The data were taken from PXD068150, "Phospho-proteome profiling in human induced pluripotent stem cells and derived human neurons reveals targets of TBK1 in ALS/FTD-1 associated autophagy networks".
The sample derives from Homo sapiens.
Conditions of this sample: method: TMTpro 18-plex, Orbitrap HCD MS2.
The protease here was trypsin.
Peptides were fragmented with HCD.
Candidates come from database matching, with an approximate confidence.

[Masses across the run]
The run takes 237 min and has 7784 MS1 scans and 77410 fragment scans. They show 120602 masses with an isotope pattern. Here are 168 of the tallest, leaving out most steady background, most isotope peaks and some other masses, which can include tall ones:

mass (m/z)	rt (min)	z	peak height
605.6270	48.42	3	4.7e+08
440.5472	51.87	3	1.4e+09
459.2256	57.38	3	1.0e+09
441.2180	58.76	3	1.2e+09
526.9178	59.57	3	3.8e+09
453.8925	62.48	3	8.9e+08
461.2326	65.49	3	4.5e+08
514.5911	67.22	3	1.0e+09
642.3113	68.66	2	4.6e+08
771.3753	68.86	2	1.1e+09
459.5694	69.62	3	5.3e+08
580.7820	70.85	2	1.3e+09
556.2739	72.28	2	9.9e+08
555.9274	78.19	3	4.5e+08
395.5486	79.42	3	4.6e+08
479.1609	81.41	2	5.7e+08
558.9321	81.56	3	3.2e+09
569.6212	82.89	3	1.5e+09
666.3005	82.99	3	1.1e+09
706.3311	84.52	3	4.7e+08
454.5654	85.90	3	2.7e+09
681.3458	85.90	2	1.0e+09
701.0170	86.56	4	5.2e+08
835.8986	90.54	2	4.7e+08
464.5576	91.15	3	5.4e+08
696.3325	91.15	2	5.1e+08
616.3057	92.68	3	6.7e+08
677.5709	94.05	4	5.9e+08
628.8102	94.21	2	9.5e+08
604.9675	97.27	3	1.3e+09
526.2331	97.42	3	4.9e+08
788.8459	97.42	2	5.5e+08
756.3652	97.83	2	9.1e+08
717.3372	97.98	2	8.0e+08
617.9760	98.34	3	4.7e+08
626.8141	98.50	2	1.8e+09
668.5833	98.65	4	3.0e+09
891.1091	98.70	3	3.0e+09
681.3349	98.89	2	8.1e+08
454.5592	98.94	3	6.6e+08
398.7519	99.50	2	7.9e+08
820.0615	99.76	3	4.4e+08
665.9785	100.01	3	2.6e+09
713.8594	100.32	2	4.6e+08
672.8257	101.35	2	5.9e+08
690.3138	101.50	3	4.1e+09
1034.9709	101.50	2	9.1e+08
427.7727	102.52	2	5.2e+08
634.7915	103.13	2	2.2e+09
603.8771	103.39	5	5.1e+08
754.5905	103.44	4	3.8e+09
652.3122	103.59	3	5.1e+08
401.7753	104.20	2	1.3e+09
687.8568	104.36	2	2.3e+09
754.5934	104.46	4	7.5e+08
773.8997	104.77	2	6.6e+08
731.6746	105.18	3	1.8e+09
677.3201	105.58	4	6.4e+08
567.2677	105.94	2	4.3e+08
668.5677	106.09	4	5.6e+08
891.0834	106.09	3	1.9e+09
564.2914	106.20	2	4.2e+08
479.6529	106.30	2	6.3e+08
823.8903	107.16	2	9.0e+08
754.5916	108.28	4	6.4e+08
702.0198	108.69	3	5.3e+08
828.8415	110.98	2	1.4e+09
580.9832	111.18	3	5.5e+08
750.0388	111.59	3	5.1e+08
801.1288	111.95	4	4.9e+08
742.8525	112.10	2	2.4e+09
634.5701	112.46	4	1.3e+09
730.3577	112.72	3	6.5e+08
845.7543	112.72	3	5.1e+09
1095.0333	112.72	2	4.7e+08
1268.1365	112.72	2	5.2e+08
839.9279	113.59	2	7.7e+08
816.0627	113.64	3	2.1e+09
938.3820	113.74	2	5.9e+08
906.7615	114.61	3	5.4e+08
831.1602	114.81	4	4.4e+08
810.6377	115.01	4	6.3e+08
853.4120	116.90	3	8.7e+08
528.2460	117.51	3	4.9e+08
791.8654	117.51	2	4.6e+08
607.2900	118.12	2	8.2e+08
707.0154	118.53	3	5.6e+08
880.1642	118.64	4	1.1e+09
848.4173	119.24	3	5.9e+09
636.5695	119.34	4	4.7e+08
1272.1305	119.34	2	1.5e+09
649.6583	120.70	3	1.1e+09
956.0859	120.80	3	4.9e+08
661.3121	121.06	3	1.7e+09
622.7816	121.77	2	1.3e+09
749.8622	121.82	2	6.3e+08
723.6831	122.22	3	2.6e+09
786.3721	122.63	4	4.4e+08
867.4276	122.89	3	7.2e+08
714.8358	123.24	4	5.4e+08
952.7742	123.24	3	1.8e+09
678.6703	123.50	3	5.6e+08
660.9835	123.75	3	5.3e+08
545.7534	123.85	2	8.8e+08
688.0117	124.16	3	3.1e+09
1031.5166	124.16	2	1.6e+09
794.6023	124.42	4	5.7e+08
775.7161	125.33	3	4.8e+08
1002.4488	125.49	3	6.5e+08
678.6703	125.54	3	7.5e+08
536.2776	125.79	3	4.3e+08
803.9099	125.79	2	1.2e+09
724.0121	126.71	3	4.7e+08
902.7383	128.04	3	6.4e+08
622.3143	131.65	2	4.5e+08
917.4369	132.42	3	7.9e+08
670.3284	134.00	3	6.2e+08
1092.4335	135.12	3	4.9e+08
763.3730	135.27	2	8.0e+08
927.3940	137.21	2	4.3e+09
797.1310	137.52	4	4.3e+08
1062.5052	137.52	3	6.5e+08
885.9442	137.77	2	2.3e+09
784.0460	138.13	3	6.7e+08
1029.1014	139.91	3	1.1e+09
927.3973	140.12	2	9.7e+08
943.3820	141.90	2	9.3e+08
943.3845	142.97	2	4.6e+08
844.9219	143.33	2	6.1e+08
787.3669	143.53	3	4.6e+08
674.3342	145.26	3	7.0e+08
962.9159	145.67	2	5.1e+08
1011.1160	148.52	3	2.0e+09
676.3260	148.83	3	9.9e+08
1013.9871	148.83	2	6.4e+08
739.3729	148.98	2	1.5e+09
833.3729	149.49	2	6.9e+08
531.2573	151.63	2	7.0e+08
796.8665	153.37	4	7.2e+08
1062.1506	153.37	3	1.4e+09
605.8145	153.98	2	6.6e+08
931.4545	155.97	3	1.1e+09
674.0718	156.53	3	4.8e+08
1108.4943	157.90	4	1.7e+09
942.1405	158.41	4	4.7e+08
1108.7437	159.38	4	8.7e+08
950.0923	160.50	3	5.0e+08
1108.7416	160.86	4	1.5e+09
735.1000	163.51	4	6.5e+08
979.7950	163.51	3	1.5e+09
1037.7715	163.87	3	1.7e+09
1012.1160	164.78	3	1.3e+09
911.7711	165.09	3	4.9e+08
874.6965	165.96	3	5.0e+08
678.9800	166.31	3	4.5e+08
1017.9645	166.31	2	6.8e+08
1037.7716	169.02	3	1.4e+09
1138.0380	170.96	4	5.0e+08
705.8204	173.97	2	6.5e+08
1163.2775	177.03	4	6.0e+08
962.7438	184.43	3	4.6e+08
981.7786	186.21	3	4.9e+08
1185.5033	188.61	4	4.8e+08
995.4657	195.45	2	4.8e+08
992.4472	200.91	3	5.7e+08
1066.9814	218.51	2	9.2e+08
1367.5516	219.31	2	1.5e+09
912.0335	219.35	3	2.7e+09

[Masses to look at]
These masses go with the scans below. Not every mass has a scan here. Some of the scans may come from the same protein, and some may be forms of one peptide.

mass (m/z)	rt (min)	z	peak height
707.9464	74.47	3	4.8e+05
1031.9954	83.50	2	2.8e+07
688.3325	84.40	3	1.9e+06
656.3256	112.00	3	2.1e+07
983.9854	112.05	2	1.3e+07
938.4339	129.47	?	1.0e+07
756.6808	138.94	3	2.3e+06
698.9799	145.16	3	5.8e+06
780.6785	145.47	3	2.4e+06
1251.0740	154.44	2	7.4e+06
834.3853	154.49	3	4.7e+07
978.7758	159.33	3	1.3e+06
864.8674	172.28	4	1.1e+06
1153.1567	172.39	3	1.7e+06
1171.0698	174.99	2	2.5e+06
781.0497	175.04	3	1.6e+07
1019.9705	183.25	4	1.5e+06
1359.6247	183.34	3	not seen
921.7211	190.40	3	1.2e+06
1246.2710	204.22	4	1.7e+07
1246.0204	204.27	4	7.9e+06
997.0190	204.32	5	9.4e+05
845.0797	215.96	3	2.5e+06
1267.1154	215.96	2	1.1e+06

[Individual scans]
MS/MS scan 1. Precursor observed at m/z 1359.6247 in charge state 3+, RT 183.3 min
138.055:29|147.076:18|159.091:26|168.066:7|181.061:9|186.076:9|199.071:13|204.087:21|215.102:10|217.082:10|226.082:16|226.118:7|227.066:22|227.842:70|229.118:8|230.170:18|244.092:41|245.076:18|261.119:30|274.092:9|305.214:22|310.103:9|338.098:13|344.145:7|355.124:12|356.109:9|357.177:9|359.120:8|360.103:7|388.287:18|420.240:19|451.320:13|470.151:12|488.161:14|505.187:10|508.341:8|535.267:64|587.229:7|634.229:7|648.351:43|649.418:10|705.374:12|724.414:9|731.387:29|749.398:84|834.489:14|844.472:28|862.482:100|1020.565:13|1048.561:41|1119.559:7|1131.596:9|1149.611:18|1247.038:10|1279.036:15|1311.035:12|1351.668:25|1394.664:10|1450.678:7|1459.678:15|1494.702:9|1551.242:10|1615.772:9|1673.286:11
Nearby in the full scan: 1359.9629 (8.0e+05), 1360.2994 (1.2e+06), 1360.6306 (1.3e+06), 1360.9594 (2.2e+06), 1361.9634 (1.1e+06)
Shortlist:
1. (tmtpro)-DN(deam)LTLWTSDM(ox)QGDGEEQNK(tmtpro)EALQDVEDENQ (99%)
Matched peaks:
147.076,y1
159.091,imm W
215.102,internal-DV
217.082,internal-ED-CO
227.066,internal-ED-H2O
229.118,internal-N(deam)L
244.092,y2-NH3
245.076,internal-ED
261.119,y2
305.214,cleaved tag
344.145,internal-DVE
357.177,internal-LQD
359.120,internal-DEN
420.240,b1
488.161,y4-NH3
505.187,y4
535.267,b2
634.229,y5
648.351,b3
731.387,b4-H2O
749.398,b4
834.489,a5
844.472,b5-H2O
862.482,b5
1020.565,a6
1048.561,b6
1131.596,b7-H2O
1149.611,b7
1351.668,b9
1394.664,b19++
1450.678,b20-NH3++
1494.702,b21++
1551.242,b22++

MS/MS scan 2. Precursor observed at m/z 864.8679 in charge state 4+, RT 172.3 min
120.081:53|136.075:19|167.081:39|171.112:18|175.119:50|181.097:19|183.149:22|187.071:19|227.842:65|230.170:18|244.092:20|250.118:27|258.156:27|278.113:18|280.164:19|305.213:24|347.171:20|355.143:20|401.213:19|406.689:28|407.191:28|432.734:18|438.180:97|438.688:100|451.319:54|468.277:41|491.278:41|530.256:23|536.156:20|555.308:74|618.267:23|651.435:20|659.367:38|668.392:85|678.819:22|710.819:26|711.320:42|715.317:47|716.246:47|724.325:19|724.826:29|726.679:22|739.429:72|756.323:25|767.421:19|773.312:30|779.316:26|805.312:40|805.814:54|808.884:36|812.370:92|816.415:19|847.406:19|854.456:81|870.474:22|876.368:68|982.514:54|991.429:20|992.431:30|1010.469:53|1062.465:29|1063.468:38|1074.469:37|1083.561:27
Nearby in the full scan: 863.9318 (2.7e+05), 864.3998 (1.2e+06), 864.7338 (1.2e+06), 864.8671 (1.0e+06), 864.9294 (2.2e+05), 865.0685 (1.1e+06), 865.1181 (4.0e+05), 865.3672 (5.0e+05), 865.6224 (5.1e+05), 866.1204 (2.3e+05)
Shortlist:
1. (tmtpro)-YSLADQTSGDQS(ph)PLPPC(cam)T(ph)PTPPC(cam)AEM(ox)R (65%)
2. (tmtpro)-YSLADQTS(ph)GDQSPLPPC(cam)T(ph)PTPPC(cam)AEM(ox)R (20%)
These differ only in where the modification sits.
Matched peaks (best match):
136.075,imm Y
175.119,y1
258.156,y2-CH4SO
305.213,cleaved tag
355.143,internal-PPC(cam)
406.689,y7-CH4SO++
407.191,y7-CH4SO++ 13C
438.688,y7++
468.277,b1
536.156,internal-PPC(cam)T(ph)
555.308,b2
618.267,y5-CH4SO
668.392,b3
715.317,y6-CH4SO
739.429,b4
756.323,y13-H3PO4++
773.312,y13-CH4SO++
779.316,y6
805.312,y13++
805.814,y13++ 13C
812.370,y7-CH4SO
854.456,b5
876.368,y7
982.514,b6
1010.469,y9-CH4SO
1074.469,y9
1083.561,b7

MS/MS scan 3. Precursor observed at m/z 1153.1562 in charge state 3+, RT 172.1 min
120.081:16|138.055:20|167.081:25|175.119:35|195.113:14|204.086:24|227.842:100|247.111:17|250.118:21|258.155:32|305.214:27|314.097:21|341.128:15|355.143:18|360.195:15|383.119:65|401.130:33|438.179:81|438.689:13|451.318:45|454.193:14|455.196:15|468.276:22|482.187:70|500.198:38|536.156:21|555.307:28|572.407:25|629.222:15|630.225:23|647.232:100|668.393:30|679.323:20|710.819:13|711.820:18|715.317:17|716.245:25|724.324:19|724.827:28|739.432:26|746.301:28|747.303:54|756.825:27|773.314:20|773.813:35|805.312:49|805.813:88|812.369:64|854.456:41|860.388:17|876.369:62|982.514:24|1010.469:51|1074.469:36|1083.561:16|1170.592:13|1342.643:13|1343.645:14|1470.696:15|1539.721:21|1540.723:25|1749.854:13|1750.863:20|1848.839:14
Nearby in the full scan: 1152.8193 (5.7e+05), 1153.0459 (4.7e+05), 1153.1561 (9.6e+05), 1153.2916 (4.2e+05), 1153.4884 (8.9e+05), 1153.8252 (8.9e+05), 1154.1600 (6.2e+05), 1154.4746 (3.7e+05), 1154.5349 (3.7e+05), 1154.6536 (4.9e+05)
Shortlist:
1. (tmtpro)-YSLADQTSGDQS(ph)PLPPC(cam)T(ph)PTPPC(cam)AEM(ox)R via the M+1 peak (98%)
Matched peaks:
175.119,y1
258.155,y2-CH4SO
305.214,cleaved tag
355.143,internal-PPC(cam)
438.689,y7++
468.276,b1
536.156,internal-PPC(cam)T(ph)
555.307,b2
668.393,b3
715.317,y6-CH4SO
739.432,b4
773.314,y13-CH4SO++
773.813,y13-CH4SO++ 13C
805.312,y13++
805.813,y13++ 13C
812.369,y7-CH4SO
854.456,b5
876.369,y7
982.514,b6
1010.469,y9-CH4SO
1074.469,y9
1083.561,b7
1170.592,b8
1342.643,b10
1343.645,b10 13C
1470.696,b11
1539.721,b12-H3PO4
1540.723,b12-H3PO4 13C
1749.854,b14-H3PO4
1750.863,b14-H3PO4 13C

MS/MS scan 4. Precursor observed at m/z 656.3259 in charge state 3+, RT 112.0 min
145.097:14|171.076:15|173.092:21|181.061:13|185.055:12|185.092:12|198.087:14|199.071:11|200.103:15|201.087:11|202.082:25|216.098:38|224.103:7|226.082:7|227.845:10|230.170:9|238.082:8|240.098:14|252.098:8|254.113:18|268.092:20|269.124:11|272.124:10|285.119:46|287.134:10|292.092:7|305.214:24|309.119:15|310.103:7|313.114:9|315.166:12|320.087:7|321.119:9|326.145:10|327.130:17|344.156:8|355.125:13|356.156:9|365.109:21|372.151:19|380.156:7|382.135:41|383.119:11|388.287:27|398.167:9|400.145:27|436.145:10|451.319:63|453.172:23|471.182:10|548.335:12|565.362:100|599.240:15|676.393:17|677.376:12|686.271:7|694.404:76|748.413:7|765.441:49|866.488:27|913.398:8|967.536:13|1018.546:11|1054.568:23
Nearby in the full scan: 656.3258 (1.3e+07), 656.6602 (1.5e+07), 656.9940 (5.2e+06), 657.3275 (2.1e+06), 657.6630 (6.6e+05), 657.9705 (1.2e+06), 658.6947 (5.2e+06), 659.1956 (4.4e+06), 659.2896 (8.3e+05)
Shortlist:
1. (tmtpro)-FY(ph)AM(ox)FAAAENK(tmtpro) (85%)
Matched peaks:
254.113,internal-AAE-H2O
272.124,internal-AAE
305.214,cleaved tag
451.319,y1
548.335,y2-NH3
565.362,y2
676.393,y3-H2O
677.376,y3-NH3
694.404,y3
748.413,y4-NH3
765.441,y4

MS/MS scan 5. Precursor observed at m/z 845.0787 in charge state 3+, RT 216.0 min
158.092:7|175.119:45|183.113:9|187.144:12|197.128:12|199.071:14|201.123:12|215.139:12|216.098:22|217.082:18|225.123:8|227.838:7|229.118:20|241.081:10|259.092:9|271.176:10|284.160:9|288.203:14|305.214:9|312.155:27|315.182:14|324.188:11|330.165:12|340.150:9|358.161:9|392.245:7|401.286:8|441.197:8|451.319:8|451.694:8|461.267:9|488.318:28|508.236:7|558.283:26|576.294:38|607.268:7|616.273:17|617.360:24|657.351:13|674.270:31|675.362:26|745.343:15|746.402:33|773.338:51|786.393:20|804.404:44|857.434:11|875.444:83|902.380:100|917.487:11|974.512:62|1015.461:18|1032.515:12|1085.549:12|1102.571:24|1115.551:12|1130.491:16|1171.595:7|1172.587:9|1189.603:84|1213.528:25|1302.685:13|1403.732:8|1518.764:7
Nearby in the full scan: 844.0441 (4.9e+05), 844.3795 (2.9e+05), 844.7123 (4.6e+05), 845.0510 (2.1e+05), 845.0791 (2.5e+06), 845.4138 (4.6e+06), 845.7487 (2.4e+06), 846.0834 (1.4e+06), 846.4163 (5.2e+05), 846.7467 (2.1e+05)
Shortlist:
1. (tmtpro)-SS(ph)DVELDTLSQVEEESLLR (98%)
Matched peaks:
158.092,y1-NH3
175.119,y1
183.113,internal-LS-H2O
187.144,internal-TL-CO
197.128,internal-TL-H2O
199.071,internal-DT-H2O
201.123,internal-LS
215.139,internal-TL
216.098,internal-SQ
217.082,internal-DT
229.118,internal-VE
241.081,internal-EE-H2O
259.092,internal-EE
271.176,y2-NH3
288.203,y2
305.214,cleaved tag
312.155,internal-LDT-H2O
330.165,internal-LDT
340.150,internal-ELD-H2O
358.161,internal-ELD
392.245,b1
401.286,y3
461.267,b2-H3PO4
488.318,y4
576.294,b3-H3PO4
617.360,y5
674.270,b3
675.362,b4-H3PO4
745.343,a4
746.402,y6
773.338,b4
804.404,b5-H3PO4
857.434,y7-H2O
875.444,y7
902.380,b5
917.487,b6-H3PO4
974.512,y8
1015.461,b6
1032.515,b7-H3PO4
1085.549,y9-NH3
1102.571,y9
1130.491,b7
1171.595,y10-H2O
1172.587,y10-NH3
1189.603,y10
1213.528,b8-H2O
1302.685,y11
1403.732,y12
1518.764,y13

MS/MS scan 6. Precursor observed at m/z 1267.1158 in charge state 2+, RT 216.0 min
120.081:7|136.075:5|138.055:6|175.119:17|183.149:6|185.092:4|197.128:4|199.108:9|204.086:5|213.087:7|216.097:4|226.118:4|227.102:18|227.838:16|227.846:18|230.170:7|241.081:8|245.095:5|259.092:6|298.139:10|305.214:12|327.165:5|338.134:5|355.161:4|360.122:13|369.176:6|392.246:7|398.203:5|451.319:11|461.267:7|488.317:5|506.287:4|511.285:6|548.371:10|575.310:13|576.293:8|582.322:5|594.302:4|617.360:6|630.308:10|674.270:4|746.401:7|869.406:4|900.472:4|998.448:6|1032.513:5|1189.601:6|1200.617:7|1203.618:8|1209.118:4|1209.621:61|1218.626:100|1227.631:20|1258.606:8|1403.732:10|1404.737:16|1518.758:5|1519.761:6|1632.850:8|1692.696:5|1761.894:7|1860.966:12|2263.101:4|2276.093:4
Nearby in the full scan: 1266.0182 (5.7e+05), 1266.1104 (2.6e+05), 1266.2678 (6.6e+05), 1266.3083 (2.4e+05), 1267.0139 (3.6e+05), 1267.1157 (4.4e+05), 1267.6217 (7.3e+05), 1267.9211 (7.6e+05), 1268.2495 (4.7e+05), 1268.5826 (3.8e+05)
Same neutral mass as scan 5, at another charge and at about the same time. Shared peaks include scan 5's b3, y1, y4, y5, y6, y10, y12 and y13.
Shortlist:
1. (tmtpro)-SS(ph)DVELDTLSQVEEESLLR (90%)
2. (tmtpro)-S(ph)SDVELDTLSQVEEESLLR (5%)
These differ only in where the modification sits.
Matched peaks (best match):
175.119,y1
305.214,cleaved tag
392.246,b1
461.267,b2-H3PO4
488.317,y4
576.293,b3-H3PO4
617.360,y5
674.270,b3
746.401,y6
1032.513,b7-H3PO4
1189.601,y10
1258.606,precursor-NH3++
1403.732,y12
1404.737,y12 13C
1518.758,y13
1519.761,y13 13C

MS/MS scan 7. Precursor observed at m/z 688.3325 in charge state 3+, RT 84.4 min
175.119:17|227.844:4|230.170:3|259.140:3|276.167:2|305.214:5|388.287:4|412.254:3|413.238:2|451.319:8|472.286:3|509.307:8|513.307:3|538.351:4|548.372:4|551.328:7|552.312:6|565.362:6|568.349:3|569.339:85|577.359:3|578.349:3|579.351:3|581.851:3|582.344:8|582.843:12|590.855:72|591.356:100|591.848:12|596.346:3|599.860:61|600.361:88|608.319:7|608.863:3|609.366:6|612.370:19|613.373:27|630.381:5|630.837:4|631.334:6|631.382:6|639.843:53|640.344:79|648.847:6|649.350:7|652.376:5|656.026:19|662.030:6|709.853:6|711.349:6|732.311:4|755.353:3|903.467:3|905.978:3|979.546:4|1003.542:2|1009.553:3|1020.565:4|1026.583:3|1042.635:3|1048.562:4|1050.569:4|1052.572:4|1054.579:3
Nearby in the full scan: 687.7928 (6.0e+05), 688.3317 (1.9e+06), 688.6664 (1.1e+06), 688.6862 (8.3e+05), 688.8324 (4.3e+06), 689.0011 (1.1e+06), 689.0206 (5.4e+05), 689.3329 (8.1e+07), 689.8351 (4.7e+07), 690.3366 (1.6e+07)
Shortlist: no reliable match

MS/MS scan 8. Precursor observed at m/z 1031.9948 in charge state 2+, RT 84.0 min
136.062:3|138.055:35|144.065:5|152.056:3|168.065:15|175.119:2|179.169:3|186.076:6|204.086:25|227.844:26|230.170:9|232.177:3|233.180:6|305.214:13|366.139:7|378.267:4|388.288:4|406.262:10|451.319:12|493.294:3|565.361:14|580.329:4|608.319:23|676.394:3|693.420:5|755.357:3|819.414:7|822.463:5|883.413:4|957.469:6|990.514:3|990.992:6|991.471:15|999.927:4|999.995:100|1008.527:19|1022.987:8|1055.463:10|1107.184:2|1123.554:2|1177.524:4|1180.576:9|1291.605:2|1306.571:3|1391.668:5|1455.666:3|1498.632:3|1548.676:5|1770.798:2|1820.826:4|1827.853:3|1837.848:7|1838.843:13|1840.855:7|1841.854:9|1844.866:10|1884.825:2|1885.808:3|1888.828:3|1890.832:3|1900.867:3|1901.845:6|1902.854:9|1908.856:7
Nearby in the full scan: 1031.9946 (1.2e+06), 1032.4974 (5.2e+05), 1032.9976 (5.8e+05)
Shortlist:
1. (tmtpro)-TSDM(ox)QGDGEEQNK(tmtpro) (99%)
Matched peaks:
305.214,cleaved tag
378.267,a1
406.262,b1
451.319,y1
493.294,b2
565.361,y2
580.329,a3
608.319,b3
676.394,y3-NH3
693.420,y3
755.357,b4
819.414,b5-CH4SO
822.463,y4
883.413,b5
990.514,y6-H2O
999.995,precursor-CH4SO++
1008.527,y6
1022.987,precursor-H2O++
1055.463,b7
1123.554,y7
1177.524,b9-CH4SO
1180.576,y8
1291.605,y9-NH3
1306.571,b10-CH4SO
1391.668,y10-CH4SO
1455.666,y10
1498.632,b11
1548.676,b12-CH4SO

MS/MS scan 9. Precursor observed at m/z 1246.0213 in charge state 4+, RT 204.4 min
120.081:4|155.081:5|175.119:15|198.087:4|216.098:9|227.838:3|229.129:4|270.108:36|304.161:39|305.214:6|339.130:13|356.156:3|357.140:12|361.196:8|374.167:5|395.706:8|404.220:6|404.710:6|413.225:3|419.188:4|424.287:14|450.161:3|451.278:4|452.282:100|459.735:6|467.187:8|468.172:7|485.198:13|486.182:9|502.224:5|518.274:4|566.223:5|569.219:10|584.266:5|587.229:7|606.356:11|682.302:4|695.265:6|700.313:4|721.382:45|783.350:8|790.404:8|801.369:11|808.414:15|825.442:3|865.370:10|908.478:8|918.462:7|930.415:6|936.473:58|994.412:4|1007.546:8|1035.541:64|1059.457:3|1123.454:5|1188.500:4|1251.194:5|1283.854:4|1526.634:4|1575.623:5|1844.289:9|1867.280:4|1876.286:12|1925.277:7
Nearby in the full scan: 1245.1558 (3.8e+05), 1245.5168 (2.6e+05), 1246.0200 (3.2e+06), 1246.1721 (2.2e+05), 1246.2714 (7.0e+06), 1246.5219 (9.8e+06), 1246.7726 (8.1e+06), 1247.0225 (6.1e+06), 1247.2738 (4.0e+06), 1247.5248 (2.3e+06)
Shortlist:
1. (tmtpro)-FPGDSQVPGDS(ph)ETLTFQALPSRDSS(ph)EEEEEEEEGLEM(ox)DER (15%)
2. (tmtpro)-FPGDSQVPGDS(ph)ETLTFQALPSRDS(ph)SEEEEEEEEGLEM(ox)DER (15%)
3. (tmtpro)-FPGDSQVPGDS(ph)ETLTFQALPS(ph)RDSSEEEEEEEEGLEM(ox)DER (15%)
4. (tmtpro)-FPGDSQVPGDSET(ph)LTFQALPSRDSS(ph)EEEEEEEEGLEM(ox)DER (5%)
These differ only in where the modification sits.
Matched peaks (best match):
120.081,imm F
155.081,internal-PG
175.119,y1
198.087,internal-SQ-H2O
216.098,internal-SQ
270.108,internal-PGD
304.161,y2
305.214,cleaved tag
339.130,y5-H2O++
357.140,internal-PGDS
419.188,y3
424.287,a1
452.282,b1
485.198,internal-PGDSQ
502.224,y4-CH4SO
566.223,y4
584.266,internal-PGDSQV
606.356,b3
695.265,y5
721.382,b4
790.404,b5-H2O
801.369,y7-CH4SO
808.414,b5
865.370,y7
908.478,a6
918.462,b6-H2O
930.415,y8-CH4SO
936.473,b6
994.412,y8
1007.546,a7
1035.541,b7
1059.457,y9-CH4SO
1123.454,y9
1188.500,y10-CH4SO
1575.623,y26-NH3++

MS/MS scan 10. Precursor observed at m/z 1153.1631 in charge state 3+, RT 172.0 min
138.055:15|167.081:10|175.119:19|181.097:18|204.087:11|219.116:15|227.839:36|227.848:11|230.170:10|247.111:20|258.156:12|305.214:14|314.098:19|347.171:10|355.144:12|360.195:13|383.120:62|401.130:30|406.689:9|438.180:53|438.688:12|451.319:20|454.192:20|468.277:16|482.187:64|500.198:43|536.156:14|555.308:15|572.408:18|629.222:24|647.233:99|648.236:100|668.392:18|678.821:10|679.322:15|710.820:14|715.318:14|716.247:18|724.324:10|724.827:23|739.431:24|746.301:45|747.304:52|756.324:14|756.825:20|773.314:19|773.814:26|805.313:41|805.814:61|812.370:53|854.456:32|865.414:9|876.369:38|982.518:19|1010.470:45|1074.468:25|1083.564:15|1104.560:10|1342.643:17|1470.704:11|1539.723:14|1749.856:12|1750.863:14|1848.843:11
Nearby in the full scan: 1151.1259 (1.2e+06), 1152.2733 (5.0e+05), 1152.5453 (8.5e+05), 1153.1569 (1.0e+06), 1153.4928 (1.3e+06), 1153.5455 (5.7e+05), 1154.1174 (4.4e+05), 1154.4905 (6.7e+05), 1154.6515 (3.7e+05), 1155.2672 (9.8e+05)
Shortlist:
1. (tmtpro)-YSLADQTSGDQS(ph)PLPPC(cam)T(ph)PTPPC(cam)AEM(ox)R via the M+1 peak (85%)
Matched peaks:
175.119,y1
258.156,y2-CH4SO
305.214,cleaved tag
355.144,internal-PPC(cam)
406.689,y7-CH4SO++
438.688,y7++
468.277,b1
536.156,internal-PPC(cam)T(ph)
555.308,b2
668.392,b3
715.318,y6-CH4SO
739.431,b4
756.324,y13-H3PO4++
756.825,y13-H3PO4++ 13C
773.314,y13-CH4SO++
773.814,y13-CH4SO++ 13C
805.313,y13++
805.814,y13++ 13C
812.370,y7-CH4SO
854.456,b5
876.369,y7
982.518,b6
1010.470,y9-CH4SO
1074.468,y9
1083.564,b7
1342.643,b10
1470.704,b11
1539.723,b12-H3PO4
1749.856,b14-H3PO4
1750.863,b14-H3PO4 13C

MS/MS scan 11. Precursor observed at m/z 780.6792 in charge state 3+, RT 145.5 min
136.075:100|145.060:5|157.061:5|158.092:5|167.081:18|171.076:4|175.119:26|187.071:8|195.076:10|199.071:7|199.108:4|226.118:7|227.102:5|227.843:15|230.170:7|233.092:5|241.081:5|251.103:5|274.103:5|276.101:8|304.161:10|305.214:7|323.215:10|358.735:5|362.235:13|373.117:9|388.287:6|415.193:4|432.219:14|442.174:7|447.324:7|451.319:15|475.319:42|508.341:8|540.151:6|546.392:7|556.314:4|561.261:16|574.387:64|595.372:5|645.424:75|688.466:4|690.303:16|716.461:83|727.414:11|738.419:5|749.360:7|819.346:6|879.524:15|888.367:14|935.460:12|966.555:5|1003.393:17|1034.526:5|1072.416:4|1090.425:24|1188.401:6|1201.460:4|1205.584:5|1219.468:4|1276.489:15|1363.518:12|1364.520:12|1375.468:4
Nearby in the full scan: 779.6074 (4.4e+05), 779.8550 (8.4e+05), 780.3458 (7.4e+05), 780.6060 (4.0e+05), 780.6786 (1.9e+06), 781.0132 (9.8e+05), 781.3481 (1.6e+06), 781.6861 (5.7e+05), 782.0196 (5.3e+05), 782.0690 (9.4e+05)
Shortlist:
1. (tmtpro)-GLVAAYSGESDS(ph)EEEQER (99%)
Matched peaks:
136.075,imm Y
145.060,internal-SG
158.092,y1-NH3
175.119,y1
187.071,internal-GE
233.092,internal-YS-H2O
251.103,internal-YS
274.103,internal-SGE
304.161,y2
305.214,cleaved tag
362.235,b1
415.193,y3-NH3
432.219,y3
447.324,a2
475.319,b2
546.392,a3
561.261,y4
574.387,b3
645.424,b4
688.466,a5
690.303,y5
716.461,b5
819.346,y6
879.524,b6
888.367,y7-H3PO4
966.555,b7
1003.393,y8-H3PO4
1090.425,y9-H3PO4
1188.401,y9
1219.468,y10-H3PO4
1276.489,y11-H3PO4
1363.518,y12-H3PO4
1364.520,y12-H3PO4 13C

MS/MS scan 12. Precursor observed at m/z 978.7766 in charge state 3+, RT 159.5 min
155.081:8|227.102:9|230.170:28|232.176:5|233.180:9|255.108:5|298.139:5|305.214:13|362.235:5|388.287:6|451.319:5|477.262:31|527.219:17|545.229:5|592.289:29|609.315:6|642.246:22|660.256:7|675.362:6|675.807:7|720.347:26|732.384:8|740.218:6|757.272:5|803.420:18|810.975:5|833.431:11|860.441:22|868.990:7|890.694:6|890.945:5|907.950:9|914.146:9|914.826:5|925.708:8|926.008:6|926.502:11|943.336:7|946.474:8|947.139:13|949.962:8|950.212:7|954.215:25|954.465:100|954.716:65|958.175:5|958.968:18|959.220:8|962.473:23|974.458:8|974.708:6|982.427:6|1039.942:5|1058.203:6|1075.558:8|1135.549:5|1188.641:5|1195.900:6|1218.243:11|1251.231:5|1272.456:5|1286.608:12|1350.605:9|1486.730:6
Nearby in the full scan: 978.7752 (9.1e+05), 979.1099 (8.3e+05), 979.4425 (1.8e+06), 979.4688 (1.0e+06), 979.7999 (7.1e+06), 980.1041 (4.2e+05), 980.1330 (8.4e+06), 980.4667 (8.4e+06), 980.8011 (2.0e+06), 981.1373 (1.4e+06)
Shortlist:
1. (tmtpro)-GDPTGAGPEASLEPGADS(ph)VSM(ox)QAFSR (45%)
2. (tmtpro)-GDPTGAGPEASLEPGADSVS(ph)M(ox)QAFSR (25%)
3. (tmtpro)-GDPTGAGPEASLEPGADSVSM(ox)QAFS(ph)R (20%)
These differ only in where the modification sits.
Matched peaks (best match):
305.214,cleaved tag
362.235,b1
477.262,b2
675.362,b4
675.807,y13-H3PO4++
732.384,b5
803.420,b6
860.441,b7
1350.605,y13-H3PO4
1486.730,b13

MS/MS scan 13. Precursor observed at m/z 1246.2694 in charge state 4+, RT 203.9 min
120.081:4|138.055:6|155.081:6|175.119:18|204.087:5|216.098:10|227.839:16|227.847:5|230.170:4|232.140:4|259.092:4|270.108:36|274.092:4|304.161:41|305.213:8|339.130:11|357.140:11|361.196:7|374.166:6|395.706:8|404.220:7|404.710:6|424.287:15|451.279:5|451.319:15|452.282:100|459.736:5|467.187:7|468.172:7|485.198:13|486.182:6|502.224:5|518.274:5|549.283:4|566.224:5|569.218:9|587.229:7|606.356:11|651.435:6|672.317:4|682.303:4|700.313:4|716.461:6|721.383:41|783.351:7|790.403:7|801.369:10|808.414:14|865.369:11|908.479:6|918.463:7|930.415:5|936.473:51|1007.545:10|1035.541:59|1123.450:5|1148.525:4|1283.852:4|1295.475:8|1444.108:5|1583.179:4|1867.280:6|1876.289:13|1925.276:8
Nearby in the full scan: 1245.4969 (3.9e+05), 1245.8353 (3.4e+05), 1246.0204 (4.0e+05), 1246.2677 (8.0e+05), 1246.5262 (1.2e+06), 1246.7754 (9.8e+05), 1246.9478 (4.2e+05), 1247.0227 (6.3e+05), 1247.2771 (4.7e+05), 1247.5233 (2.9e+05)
Shortlist:
1. (tmtpro)-FPGDSQVPGDS(ph)ETLTFQALPSRDSS(ph)EEEEEEEEGLEM(ox)DER via the M+1 peak (15%)
2. (tmtpro)-FPGDSQVPGDS(ph)ETLTFQALPSRDS(ph)SEEEEEEEEGLEM(ox)DER via the M+1 peak (15%)
3. (tmtpro)-FPGDSQVPGDS(ph)ETLTFQALPS(ph)RDSSEEEEEEEEGLEM(ox)DER via the M+1 peak (15%)
4. (tmtpro)-FPGDSQVPGDSET(ph)LTFQALPSRDSS(ph)EEEEEEEEGLEM(ox)DER via the M+1 peak (5%)
These differ only in where the modification sits.
Matched peaks (best match):
120.081,imm F
155.081,internal-PG
175.119,y1
216.098,internal-SQ
259.092,internal-EE
270.108,internal-PGD
304.161,y2
305.213,cleaved tag
339.130,y5-H2O++
357.140,internal-PGDS
424.287,a1
452.282,b1
485.198,internal-PGDSQ
502.224,y4-CH4SO
566.224,y4
606.356,b3
721.383,b4
790.403,b5-H2O
801.369,y7-CH4SO
808.414,b5
865.369,y7
908.479,a6
918.463,b6-H2O
930.415,y8-CH4SO
936.473,b6
1007.545,a7
1035.541,b7
1123.450,y9
1295.475,y21-NH3++

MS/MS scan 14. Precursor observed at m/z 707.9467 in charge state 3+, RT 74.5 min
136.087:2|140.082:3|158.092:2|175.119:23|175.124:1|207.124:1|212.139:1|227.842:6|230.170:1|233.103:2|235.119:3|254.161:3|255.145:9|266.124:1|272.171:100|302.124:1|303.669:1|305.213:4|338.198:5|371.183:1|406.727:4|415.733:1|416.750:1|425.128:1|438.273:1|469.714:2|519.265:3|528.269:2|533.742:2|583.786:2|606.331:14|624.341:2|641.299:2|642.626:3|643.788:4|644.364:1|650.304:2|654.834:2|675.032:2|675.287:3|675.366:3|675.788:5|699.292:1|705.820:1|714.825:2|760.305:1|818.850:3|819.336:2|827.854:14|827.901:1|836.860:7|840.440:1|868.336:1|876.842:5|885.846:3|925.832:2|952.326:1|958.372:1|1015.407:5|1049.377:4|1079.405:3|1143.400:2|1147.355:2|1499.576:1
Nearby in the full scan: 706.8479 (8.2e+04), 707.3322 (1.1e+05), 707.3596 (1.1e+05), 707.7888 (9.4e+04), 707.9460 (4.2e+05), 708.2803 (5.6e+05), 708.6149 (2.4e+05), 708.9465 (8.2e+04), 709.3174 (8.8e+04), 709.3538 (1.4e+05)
Shortlist: no confident match

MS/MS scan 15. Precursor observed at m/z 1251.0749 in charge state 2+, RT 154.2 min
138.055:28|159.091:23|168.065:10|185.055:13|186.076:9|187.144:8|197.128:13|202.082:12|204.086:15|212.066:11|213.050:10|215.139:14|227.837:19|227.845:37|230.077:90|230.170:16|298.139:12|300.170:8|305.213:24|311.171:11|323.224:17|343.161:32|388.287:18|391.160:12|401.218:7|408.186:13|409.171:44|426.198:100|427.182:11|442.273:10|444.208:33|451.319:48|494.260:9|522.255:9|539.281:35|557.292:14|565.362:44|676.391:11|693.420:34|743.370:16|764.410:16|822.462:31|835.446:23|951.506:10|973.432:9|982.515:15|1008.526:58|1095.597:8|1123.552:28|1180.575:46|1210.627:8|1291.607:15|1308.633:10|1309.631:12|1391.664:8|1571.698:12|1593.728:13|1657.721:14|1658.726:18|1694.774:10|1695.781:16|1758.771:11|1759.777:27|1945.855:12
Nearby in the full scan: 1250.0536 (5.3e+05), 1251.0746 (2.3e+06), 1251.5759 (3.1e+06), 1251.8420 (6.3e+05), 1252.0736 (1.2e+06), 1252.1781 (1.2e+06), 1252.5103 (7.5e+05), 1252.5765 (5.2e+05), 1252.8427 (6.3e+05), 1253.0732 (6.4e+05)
Compared with scan 8, the neutral mass is about 438.16 Da heavier. Shared peaks include that scan's y1, y2, y3, y4, y6, y7 and y8.
Shortlist:
1. DNLTLWTSDM(ox)QGDGEEQNK(tmtpro) (99%)
Matched peaks:
159.091,imm W
187.144,internal-LT-CO
197.128,internal-LT-H2O
202.082,a2
212.066,b2-H2O
213.050,b2-NH3
215.139,internal-LT
230.077,b2
300.170,internal-LW
305.213,cleaved tag
343.161,b3
401.218,internal-TLW
426.198,b4-H2O
427.182,b4-NH3
444.208,b4
451.319,y1
539.281,b5-H2O
557.292,b5
565.362,y2
676.391,y3-NH3
693.420,y3
743.370,b6
822.462,y4
951.506,y5
1008.526,y6
1123.552,y7
1180.575,y8
1291.607,y9-NH3
1308.633,y9
1309.631,y9 13C
1391.664,y10-CH4SO
1593.728,y12-CH4SO
1657.721,y12
1658.726,y12 13C
1694.774,y13-CH4SO
1695.781,y13-CH4SO 13C
1758.771,y13

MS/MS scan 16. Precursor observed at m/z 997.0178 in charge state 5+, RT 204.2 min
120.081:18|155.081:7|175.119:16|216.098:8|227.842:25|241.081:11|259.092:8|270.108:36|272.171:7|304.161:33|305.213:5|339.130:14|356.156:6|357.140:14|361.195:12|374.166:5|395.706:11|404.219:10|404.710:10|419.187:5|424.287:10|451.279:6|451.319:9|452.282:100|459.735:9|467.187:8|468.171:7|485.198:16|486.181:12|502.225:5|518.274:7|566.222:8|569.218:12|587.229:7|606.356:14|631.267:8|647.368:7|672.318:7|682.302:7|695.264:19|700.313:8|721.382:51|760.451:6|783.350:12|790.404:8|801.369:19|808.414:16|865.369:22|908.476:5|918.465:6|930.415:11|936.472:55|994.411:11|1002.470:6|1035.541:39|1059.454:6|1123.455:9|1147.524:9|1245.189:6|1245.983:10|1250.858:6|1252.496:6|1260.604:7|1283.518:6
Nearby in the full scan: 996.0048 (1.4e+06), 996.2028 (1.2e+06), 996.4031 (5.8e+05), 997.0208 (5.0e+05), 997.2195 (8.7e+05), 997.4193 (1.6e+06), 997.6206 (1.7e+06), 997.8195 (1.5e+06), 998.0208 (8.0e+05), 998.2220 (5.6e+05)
Shortlist:
1. (tmtpro)-FPGDSQVPGDS(ph)ETLTFQALPSRDSS(ph)EEEEEEEEGLEM(ox)DER (15%)
2. (tmtpro)-FPGDSQVPGDS(ph)ETLTFQALPSRDS(ph)SEEEEEEEEGLEM(ox)DER (15%)
3. (tmtpro)-FPGDSQVPGDS(ph)ETLTFQALPS(ph)RDSSEEEEEEEEGLEM(ox)DER (15%)
4. (tmtpro)-FPGDSQVPGDS(ph)ETLT(ph)FQALPSRDSSEEEEEEEEGLEM(ox)DER (5%)
These differ only in where the modification sits.
Matched peaks (best match):
120.081,imm F
155.081,internal-PG
175.119,y1
216.098,internal-SQ
241.081,internal-EE-H2O
259.092,internal-EE
270.108,internal-PGD
304.161,y2
305.213,cleaved tag
339.130,y5-H2O++
357.140,internal-PGDS
419.187,y3
424.287,a1
452.282,b1
485.198,internal-PGDSQ
502.225,y4-CH4SO
566.222,y4
606.356,b3
631.267,y5-CH4SO
695.264,y5
721.382,b4
790.404,b5-H2O
801.369,y7-CH4SO
808.414,b5
865.369,y7
908.476,a6
918.465,b6-H2O
930.415,y8-CH4SO
936.472,b6
994.411,y8
1035.541,b7
1059.454,y9-CH4SO
1123.455,y9
1252.496,y10

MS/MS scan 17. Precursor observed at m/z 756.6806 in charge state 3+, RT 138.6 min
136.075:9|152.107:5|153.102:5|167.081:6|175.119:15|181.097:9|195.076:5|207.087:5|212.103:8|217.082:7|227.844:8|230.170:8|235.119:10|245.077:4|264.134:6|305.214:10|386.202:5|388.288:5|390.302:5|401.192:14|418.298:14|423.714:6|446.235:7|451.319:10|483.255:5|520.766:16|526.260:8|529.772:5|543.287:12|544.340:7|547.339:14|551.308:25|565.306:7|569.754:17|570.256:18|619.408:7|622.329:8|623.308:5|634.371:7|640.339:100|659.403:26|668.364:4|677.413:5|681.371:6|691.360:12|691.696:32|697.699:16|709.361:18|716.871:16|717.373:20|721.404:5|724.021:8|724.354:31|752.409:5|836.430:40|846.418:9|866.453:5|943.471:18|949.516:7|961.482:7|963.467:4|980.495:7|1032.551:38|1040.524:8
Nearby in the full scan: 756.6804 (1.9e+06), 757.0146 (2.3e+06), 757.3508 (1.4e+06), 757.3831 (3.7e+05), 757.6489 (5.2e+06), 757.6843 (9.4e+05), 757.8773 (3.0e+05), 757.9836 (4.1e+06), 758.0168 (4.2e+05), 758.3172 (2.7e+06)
Shortlist:
1. (tmtpro)-LESSDLT(ph)PPHS(ph)PPPSSR (99%)
Matched peaks:
175.119,y1
217.082,internal-ES
235.119,internal-PH
305.214,cleaved tag
390.302,a1
418.298,b1
423.714,y8-H3PO4++
446.235,y4
520.766,y10-H3PO4++
526.260,y5-NH3
543.287,y5
547.339,b2
569.754,y10++
570.256,y10++ 13C
622.329,y6-H2O
623.308,y6-NH3
634.371,b3
640.339,y6
709.361,y7-H3PO4
721.404,b4
724.021,precursor-H3PO4+++
836.430,b5
846.418,y8-H3PO4
943.471,y9-H3PO4
949.516,b6
1032.551,b7-H3PO4
1040.524,y10-H3PO4

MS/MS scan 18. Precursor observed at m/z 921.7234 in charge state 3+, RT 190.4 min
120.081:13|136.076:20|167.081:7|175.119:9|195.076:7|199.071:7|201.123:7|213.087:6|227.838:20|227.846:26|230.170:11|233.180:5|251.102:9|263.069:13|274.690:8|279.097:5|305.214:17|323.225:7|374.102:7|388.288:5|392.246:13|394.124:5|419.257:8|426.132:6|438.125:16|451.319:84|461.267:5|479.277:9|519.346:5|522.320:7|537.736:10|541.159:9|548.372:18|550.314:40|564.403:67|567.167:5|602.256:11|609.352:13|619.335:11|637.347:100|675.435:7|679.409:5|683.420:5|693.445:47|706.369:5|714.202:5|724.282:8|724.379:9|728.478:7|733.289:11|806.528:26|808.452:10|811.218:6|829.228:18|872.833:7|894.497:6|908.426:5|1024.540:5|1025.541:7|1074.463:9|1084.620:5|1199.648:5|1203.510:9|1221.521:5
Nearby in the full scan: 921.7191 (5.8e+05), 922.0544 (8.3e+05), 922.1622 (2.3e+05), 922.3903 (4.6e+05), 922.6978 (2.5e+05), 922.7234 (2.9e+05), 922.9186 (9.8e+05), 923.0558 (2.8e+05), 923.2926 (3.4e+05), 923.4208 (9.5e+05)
Shortlist:
1. (tmtpro)-SSASSS(ph)DS(ph)DEM(ox)DYDLELK(tmtpro) (95%)
Matched peaks:
136.076,imm Y
251.102,internal-DY-CO
263.069,internal-M(ox)D
279.097,internal-DY
305.214,cleaved tag
392.246,b1
394.124,internal-DYD
426.132,internal-M(ox)DY
451.319,y1
461.267,b2-H2O
479.277,b2
522.320,a3
541.159,internal-M(ox)DYD
550.314,b3
564.403,y2
609.352,a4
619.335,b4-H2O
637.347,b4
675.435,y3-H2O
693.445,y3
706.369,b5-H2O
724.379,b5
806.528,y4
908.426,b7-H3PO4
1084.620,y6
1199.648,y7

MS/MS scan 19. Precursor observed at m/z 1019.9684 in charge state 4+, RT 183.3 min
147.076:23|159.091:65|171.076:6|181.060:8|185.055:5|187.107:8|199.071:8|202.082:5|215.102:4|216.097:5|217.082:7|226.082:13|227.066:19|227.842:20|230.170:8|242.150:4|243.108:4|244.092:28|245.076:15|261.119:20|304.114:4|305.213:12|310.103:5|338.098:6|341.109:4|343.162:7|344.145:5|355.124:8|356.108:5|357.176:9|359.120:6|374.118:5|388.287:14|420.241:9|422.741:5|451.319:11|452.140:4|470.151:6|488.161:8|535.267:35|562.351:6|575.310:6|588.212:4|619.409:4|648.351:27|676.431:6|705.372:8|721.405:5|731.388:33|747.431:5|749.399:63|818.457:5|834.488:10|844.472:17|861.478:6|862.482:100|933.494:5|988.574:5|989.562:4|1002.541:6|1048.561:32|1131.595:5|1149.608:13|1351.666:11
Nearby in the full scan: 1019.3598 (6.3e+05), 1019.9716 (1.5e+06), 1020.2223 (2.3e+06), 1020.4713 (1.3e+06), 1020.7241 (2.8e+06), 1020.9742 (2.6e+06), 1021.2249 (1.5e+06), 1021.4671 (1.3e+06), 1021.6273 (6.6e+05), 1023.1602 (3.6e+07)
The same neutral mass as scan 1, at another charge and at about the same time. Shared peaks include scan 1's b3, b4, b5, b6, b7, b9, y1 and y2.
Shortlist:
1. (tmtpro)-DN(deam)LTLWTSDM(ox)QGDGEEQNK(tmtpro)EALQDVEDENQ (90%)
Matched peaks:
147.076,y1
159.091,imm W
187.107,internal-DV-CO
215.102,internal-DV
217.082,internal-ED-CO
227.066,internal-ED-H2O
242.150,internal-LQ
243.108,y2-H2O
244.092,y2-NH3
245.076,internal-ED
261.119,y2
304.114,internal-TSD
305.213,cleaved tag
341.109,internal-DEN-H2O
343.162,internal-QDV
344.145,internal-DVE
356.108,internal-EDE-H2O
357.176,internal-LQD
359.120,internal-DEN
374.118,internal-EDE
420.241,b1
488.161,y4-NH3
535.267,b2
562.351,internal-K(tmtpro)E
648.351,b3
721.405,a4
731.388,b4-H2O
747.431,internal-NK(tmtpro)EA
749.399,b4
834.488,a5
844.472,b5-H2O
862.482,b5
1048.561,b6
1131.595,b7-H2O
1149.608,b7
1351.666,b9

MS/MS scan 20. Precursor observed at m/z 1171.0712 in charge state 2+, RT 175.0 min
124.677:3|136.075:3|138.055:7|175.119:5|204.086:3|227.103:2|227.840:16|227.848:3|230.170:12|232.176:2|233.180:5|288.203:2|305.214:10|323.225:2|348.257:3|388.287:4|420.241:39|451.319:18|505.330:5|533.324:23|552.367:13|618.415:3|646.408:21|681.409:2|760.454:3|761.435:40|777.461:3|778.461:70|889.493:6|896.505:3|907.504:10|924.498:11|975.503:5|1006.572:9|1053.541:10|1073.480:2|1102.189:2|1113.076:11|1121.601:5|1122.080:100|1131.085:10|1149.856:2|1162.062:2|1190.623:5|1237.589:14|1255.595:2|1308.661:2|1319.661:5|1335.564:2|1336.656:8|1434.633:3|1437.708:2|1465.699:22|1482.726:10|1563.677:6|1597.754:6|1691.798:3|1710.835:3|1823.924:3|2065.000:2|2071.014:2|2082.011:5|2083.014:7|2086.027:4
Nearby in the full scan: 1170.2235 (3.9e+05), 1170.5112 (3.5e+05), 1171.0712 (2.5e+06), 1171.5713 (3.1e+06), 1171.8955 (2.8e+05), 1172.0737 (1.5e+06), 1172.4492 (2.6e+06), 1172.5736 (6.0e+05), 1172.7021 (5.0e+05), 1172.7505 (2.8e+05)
Shortlist:
1. (tmtpro)-DIIDYES(ph)DVEPETK(tmtpro) (99%)
Matched peaks:
136.075,imm Y
227.103,internal-EP
305.214,cleaved tag
420.241,b1
451.319,y1
505.330,a2
533.324,b2
552.367,y2
618.415,a3
646.408,b3
681.409,y3
760.454,y4-H2O
761.435,b4
778.461,y4
889.493,y5-H2O
896.505,a5
907.504,y5
924.498,b5
1006.572,y6
1053.541,b6
1121.601,y7
1122.080,precursor-H3PO4++
1162.062,precursor-H2O++
1190.623,y8-H3PO4
1237.589,b8-H3PO4
1319.661,y9-H3PO4
1335.564,b8
1336.656,b9-H3PO4
1434.633,b9
1465.699,b10-H3PO4
1482.726,y10-H3PO4
1563.677,b10
1597.754,y11-H3PO4
1691.798,b12-H3PO4
1710.835,y12-H3PO4
1823.924,y13-H3PO4

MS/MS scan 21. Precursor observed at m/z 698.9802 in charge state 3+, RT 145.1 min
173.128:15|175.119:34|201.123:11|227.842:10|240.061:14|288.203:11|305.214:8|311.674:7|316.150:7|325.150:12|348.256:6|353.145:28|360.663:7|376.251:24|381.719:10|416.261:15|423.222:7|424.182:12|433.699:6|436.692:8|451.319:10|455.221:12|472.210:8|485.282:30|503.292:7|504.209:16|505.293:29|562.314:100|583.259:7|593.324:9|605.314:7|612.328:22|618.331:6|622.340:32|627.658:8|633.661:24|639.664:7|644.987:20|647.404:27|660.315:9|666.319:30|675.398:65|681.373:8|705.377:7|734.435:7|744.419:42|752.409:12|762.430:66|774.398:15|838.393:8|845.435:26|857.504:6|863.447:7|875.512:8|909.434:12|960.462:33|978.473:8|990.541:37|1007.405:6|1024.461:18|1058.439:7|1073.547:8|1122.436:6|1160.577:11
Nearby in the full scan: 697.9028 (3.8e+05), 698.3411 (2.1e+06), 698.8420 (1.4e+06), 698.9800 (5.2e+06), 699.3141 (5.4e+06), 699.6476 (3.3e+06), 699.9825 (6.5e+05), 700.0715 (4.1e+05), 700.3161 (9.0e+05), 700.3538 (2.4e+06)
Shortlist:
1. (tmtpro)-AEGLSLDAS(ph)M(ox)HS(ph)QLR (99%)
Matched peaks:
173.128,internal-LS-CO
175.119,y1
201.123,internal-LS
288.203,y2
305.214,cleaved tag
311.674,y5-H3PO4++
316.150,internal-SLD
348.256,a1
360.663,y5++
376.251,b1
416.261,y3
485.282,y4-H3PO4
504.209,y8-H3PO4++
505.293,b2
562.314,b3
583.259,y4
622.340,y5-H3PO4
647.404,a4
666.319,precursor-H3PO4+++
675.398,b4
734.435,a5
744.419,b5-H2O
762.430,b5
857.504,b6-H2O
875.512,b6
990.541,b7
1007.405,y8-H3PO4
1122.436,y9-H3PO4

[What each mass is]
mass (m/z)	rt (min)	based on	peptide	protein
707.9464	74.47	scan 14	unknown	-
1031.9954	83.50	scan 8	(tmtpro)-TSDM(ox)QGDGEEQNK(tmtpro)	YWHAE
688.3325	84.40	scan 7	unknown	-
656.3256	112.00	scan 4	(tmtpro)-FY(ph)AM(ox)FAAAENK(tmtpro)	ABCC5
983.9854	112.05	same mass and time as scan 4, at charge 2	(tmtpro)-FY(ph)AM(ox)FAAAENK(tmtpro)	ABCC5
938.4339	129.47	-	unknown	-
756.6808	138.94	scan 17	(tmtpro)-LESSDLT(ph)PPHS(ph)PPPSSR	PLEKHG2
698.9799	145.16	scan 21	(tmtpro)-AEGLSLDAS(ph)M(ox)HS(ph)QLR	ABCC5
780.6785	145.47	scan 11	(tmtpro)-GLVAAYSGESDS(ph)EEEQER	RBM10
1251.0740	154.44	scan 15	DNLTLWTSDM(ox)QGDGEEQNK(tmtpro)	YWHAE
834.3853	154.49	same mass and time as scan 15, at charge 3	DNLTLWTSDM(ox)QGDGEEQNK(tmtpro)	YWHAE
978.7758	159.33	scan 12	(tmtpro)-GDPTGAGPEASLEPGADS(ph)VSM(ox)QAFSR (site uncertain)	RBM10
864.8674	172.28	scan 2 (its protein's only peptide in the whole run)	(tmtpro)-YSLADQTSGDQS(ph)PLPPC(cam)T(ph)PTPPC(cam)AEM(ox)R (site uncertain)	PTPN11 (rests on one peptide)
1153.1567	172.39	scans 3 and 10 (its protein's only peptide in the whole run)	(tmtpro)-YSLADQTSGDQS(ph)PLPPC(cam)T(ph)PTPPC(cam)AEM(ox)R via the M+1 peak	PTPN11 (rests on one peptide)
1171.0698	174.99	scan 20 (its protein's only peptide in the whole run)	(tmtpro)-DIIDYES(ph)DVEPETK(tmtpro)	ZRANB3 (rests on one peptide)
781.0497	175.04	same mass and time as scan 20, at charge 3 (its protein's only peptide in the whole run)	(tmtpro)-DIIDYES(ph)DVEPETK(tmtpro)	ZRANB3 (rests on one peptide)
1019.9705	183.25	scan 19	(tmtpro)-DN(deam)LTLWTSDM(ox)QGDGEEQNK(tmtpro)EALQDVEDENQ	YWHAE
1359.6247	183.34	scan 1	(tmtpro)-DN(deam)LTLWTSDM(ox)QGDGEEQNK(tmtpro)EALQDVEDENQ	YWHAE
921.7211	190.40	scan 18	(tmtpro)-SSASSS(ph)DS(ph)DEM(ox)DYDLELK(tmtpro)	NCBP3
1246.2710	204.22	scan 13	(tmtpro)-FPGDSQVPGDS(ph)ETLTFQALPSRDSS(ph)EEEEEEEEGLEM(ox)DER via the M+1 peak (only a guess)	PLEKHG2, if the peptide is right
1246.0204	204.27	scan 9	(tmtpro)-FPGDSQVPGDS(ph)ETLTFQALPSRDSS(ph)EEEEEEEEGLEM(ox)DER (only a guess)	PLEKHG2, if the peptide is right
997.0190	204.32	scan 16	(tmtpro)-FPGDSQVPGDS(ph)ETLTFQALPSRDSS(ph)EEEEEEEEGLEM(ox)DER (only a guess)	PLEKHG2, if the peptide is right
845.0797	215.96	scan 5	(tmtpro)-SS(ph)DVELDTLSQVEEESLLR	NCBP3
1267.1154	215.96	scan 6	(tmtpro)-SS(ph)DVELDTLSQVEEESLLR (site uncertain)	NCBP3

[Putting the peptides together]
- Scans 1, 8, 15 and 19: 3 peptides of 14-3-3 protein epsilon (YWHAE, P62258). These scans cover residues 226-255 of its 255 residues.
- Scans 4 and 21: 2 peptides of ATP-binding cassette sub-family C member 5 (ABCC5, O15440). These scans cover residues 56-70 and 1422-1432 of its 1437 residues.
- Scans 5, 6 and 18: 2 peptides of Nuclear cap-binding protein subunit 3 (NCBP3, Q53F19). These scans cover residues 225-243 and 392-409 of its 620 residues.
- Scans 11 and 12: 2 peptides of RNA-binding protein 10 (RBM10, P98175). These scans cover residues 473-498 and 727-744 of its 930 residues.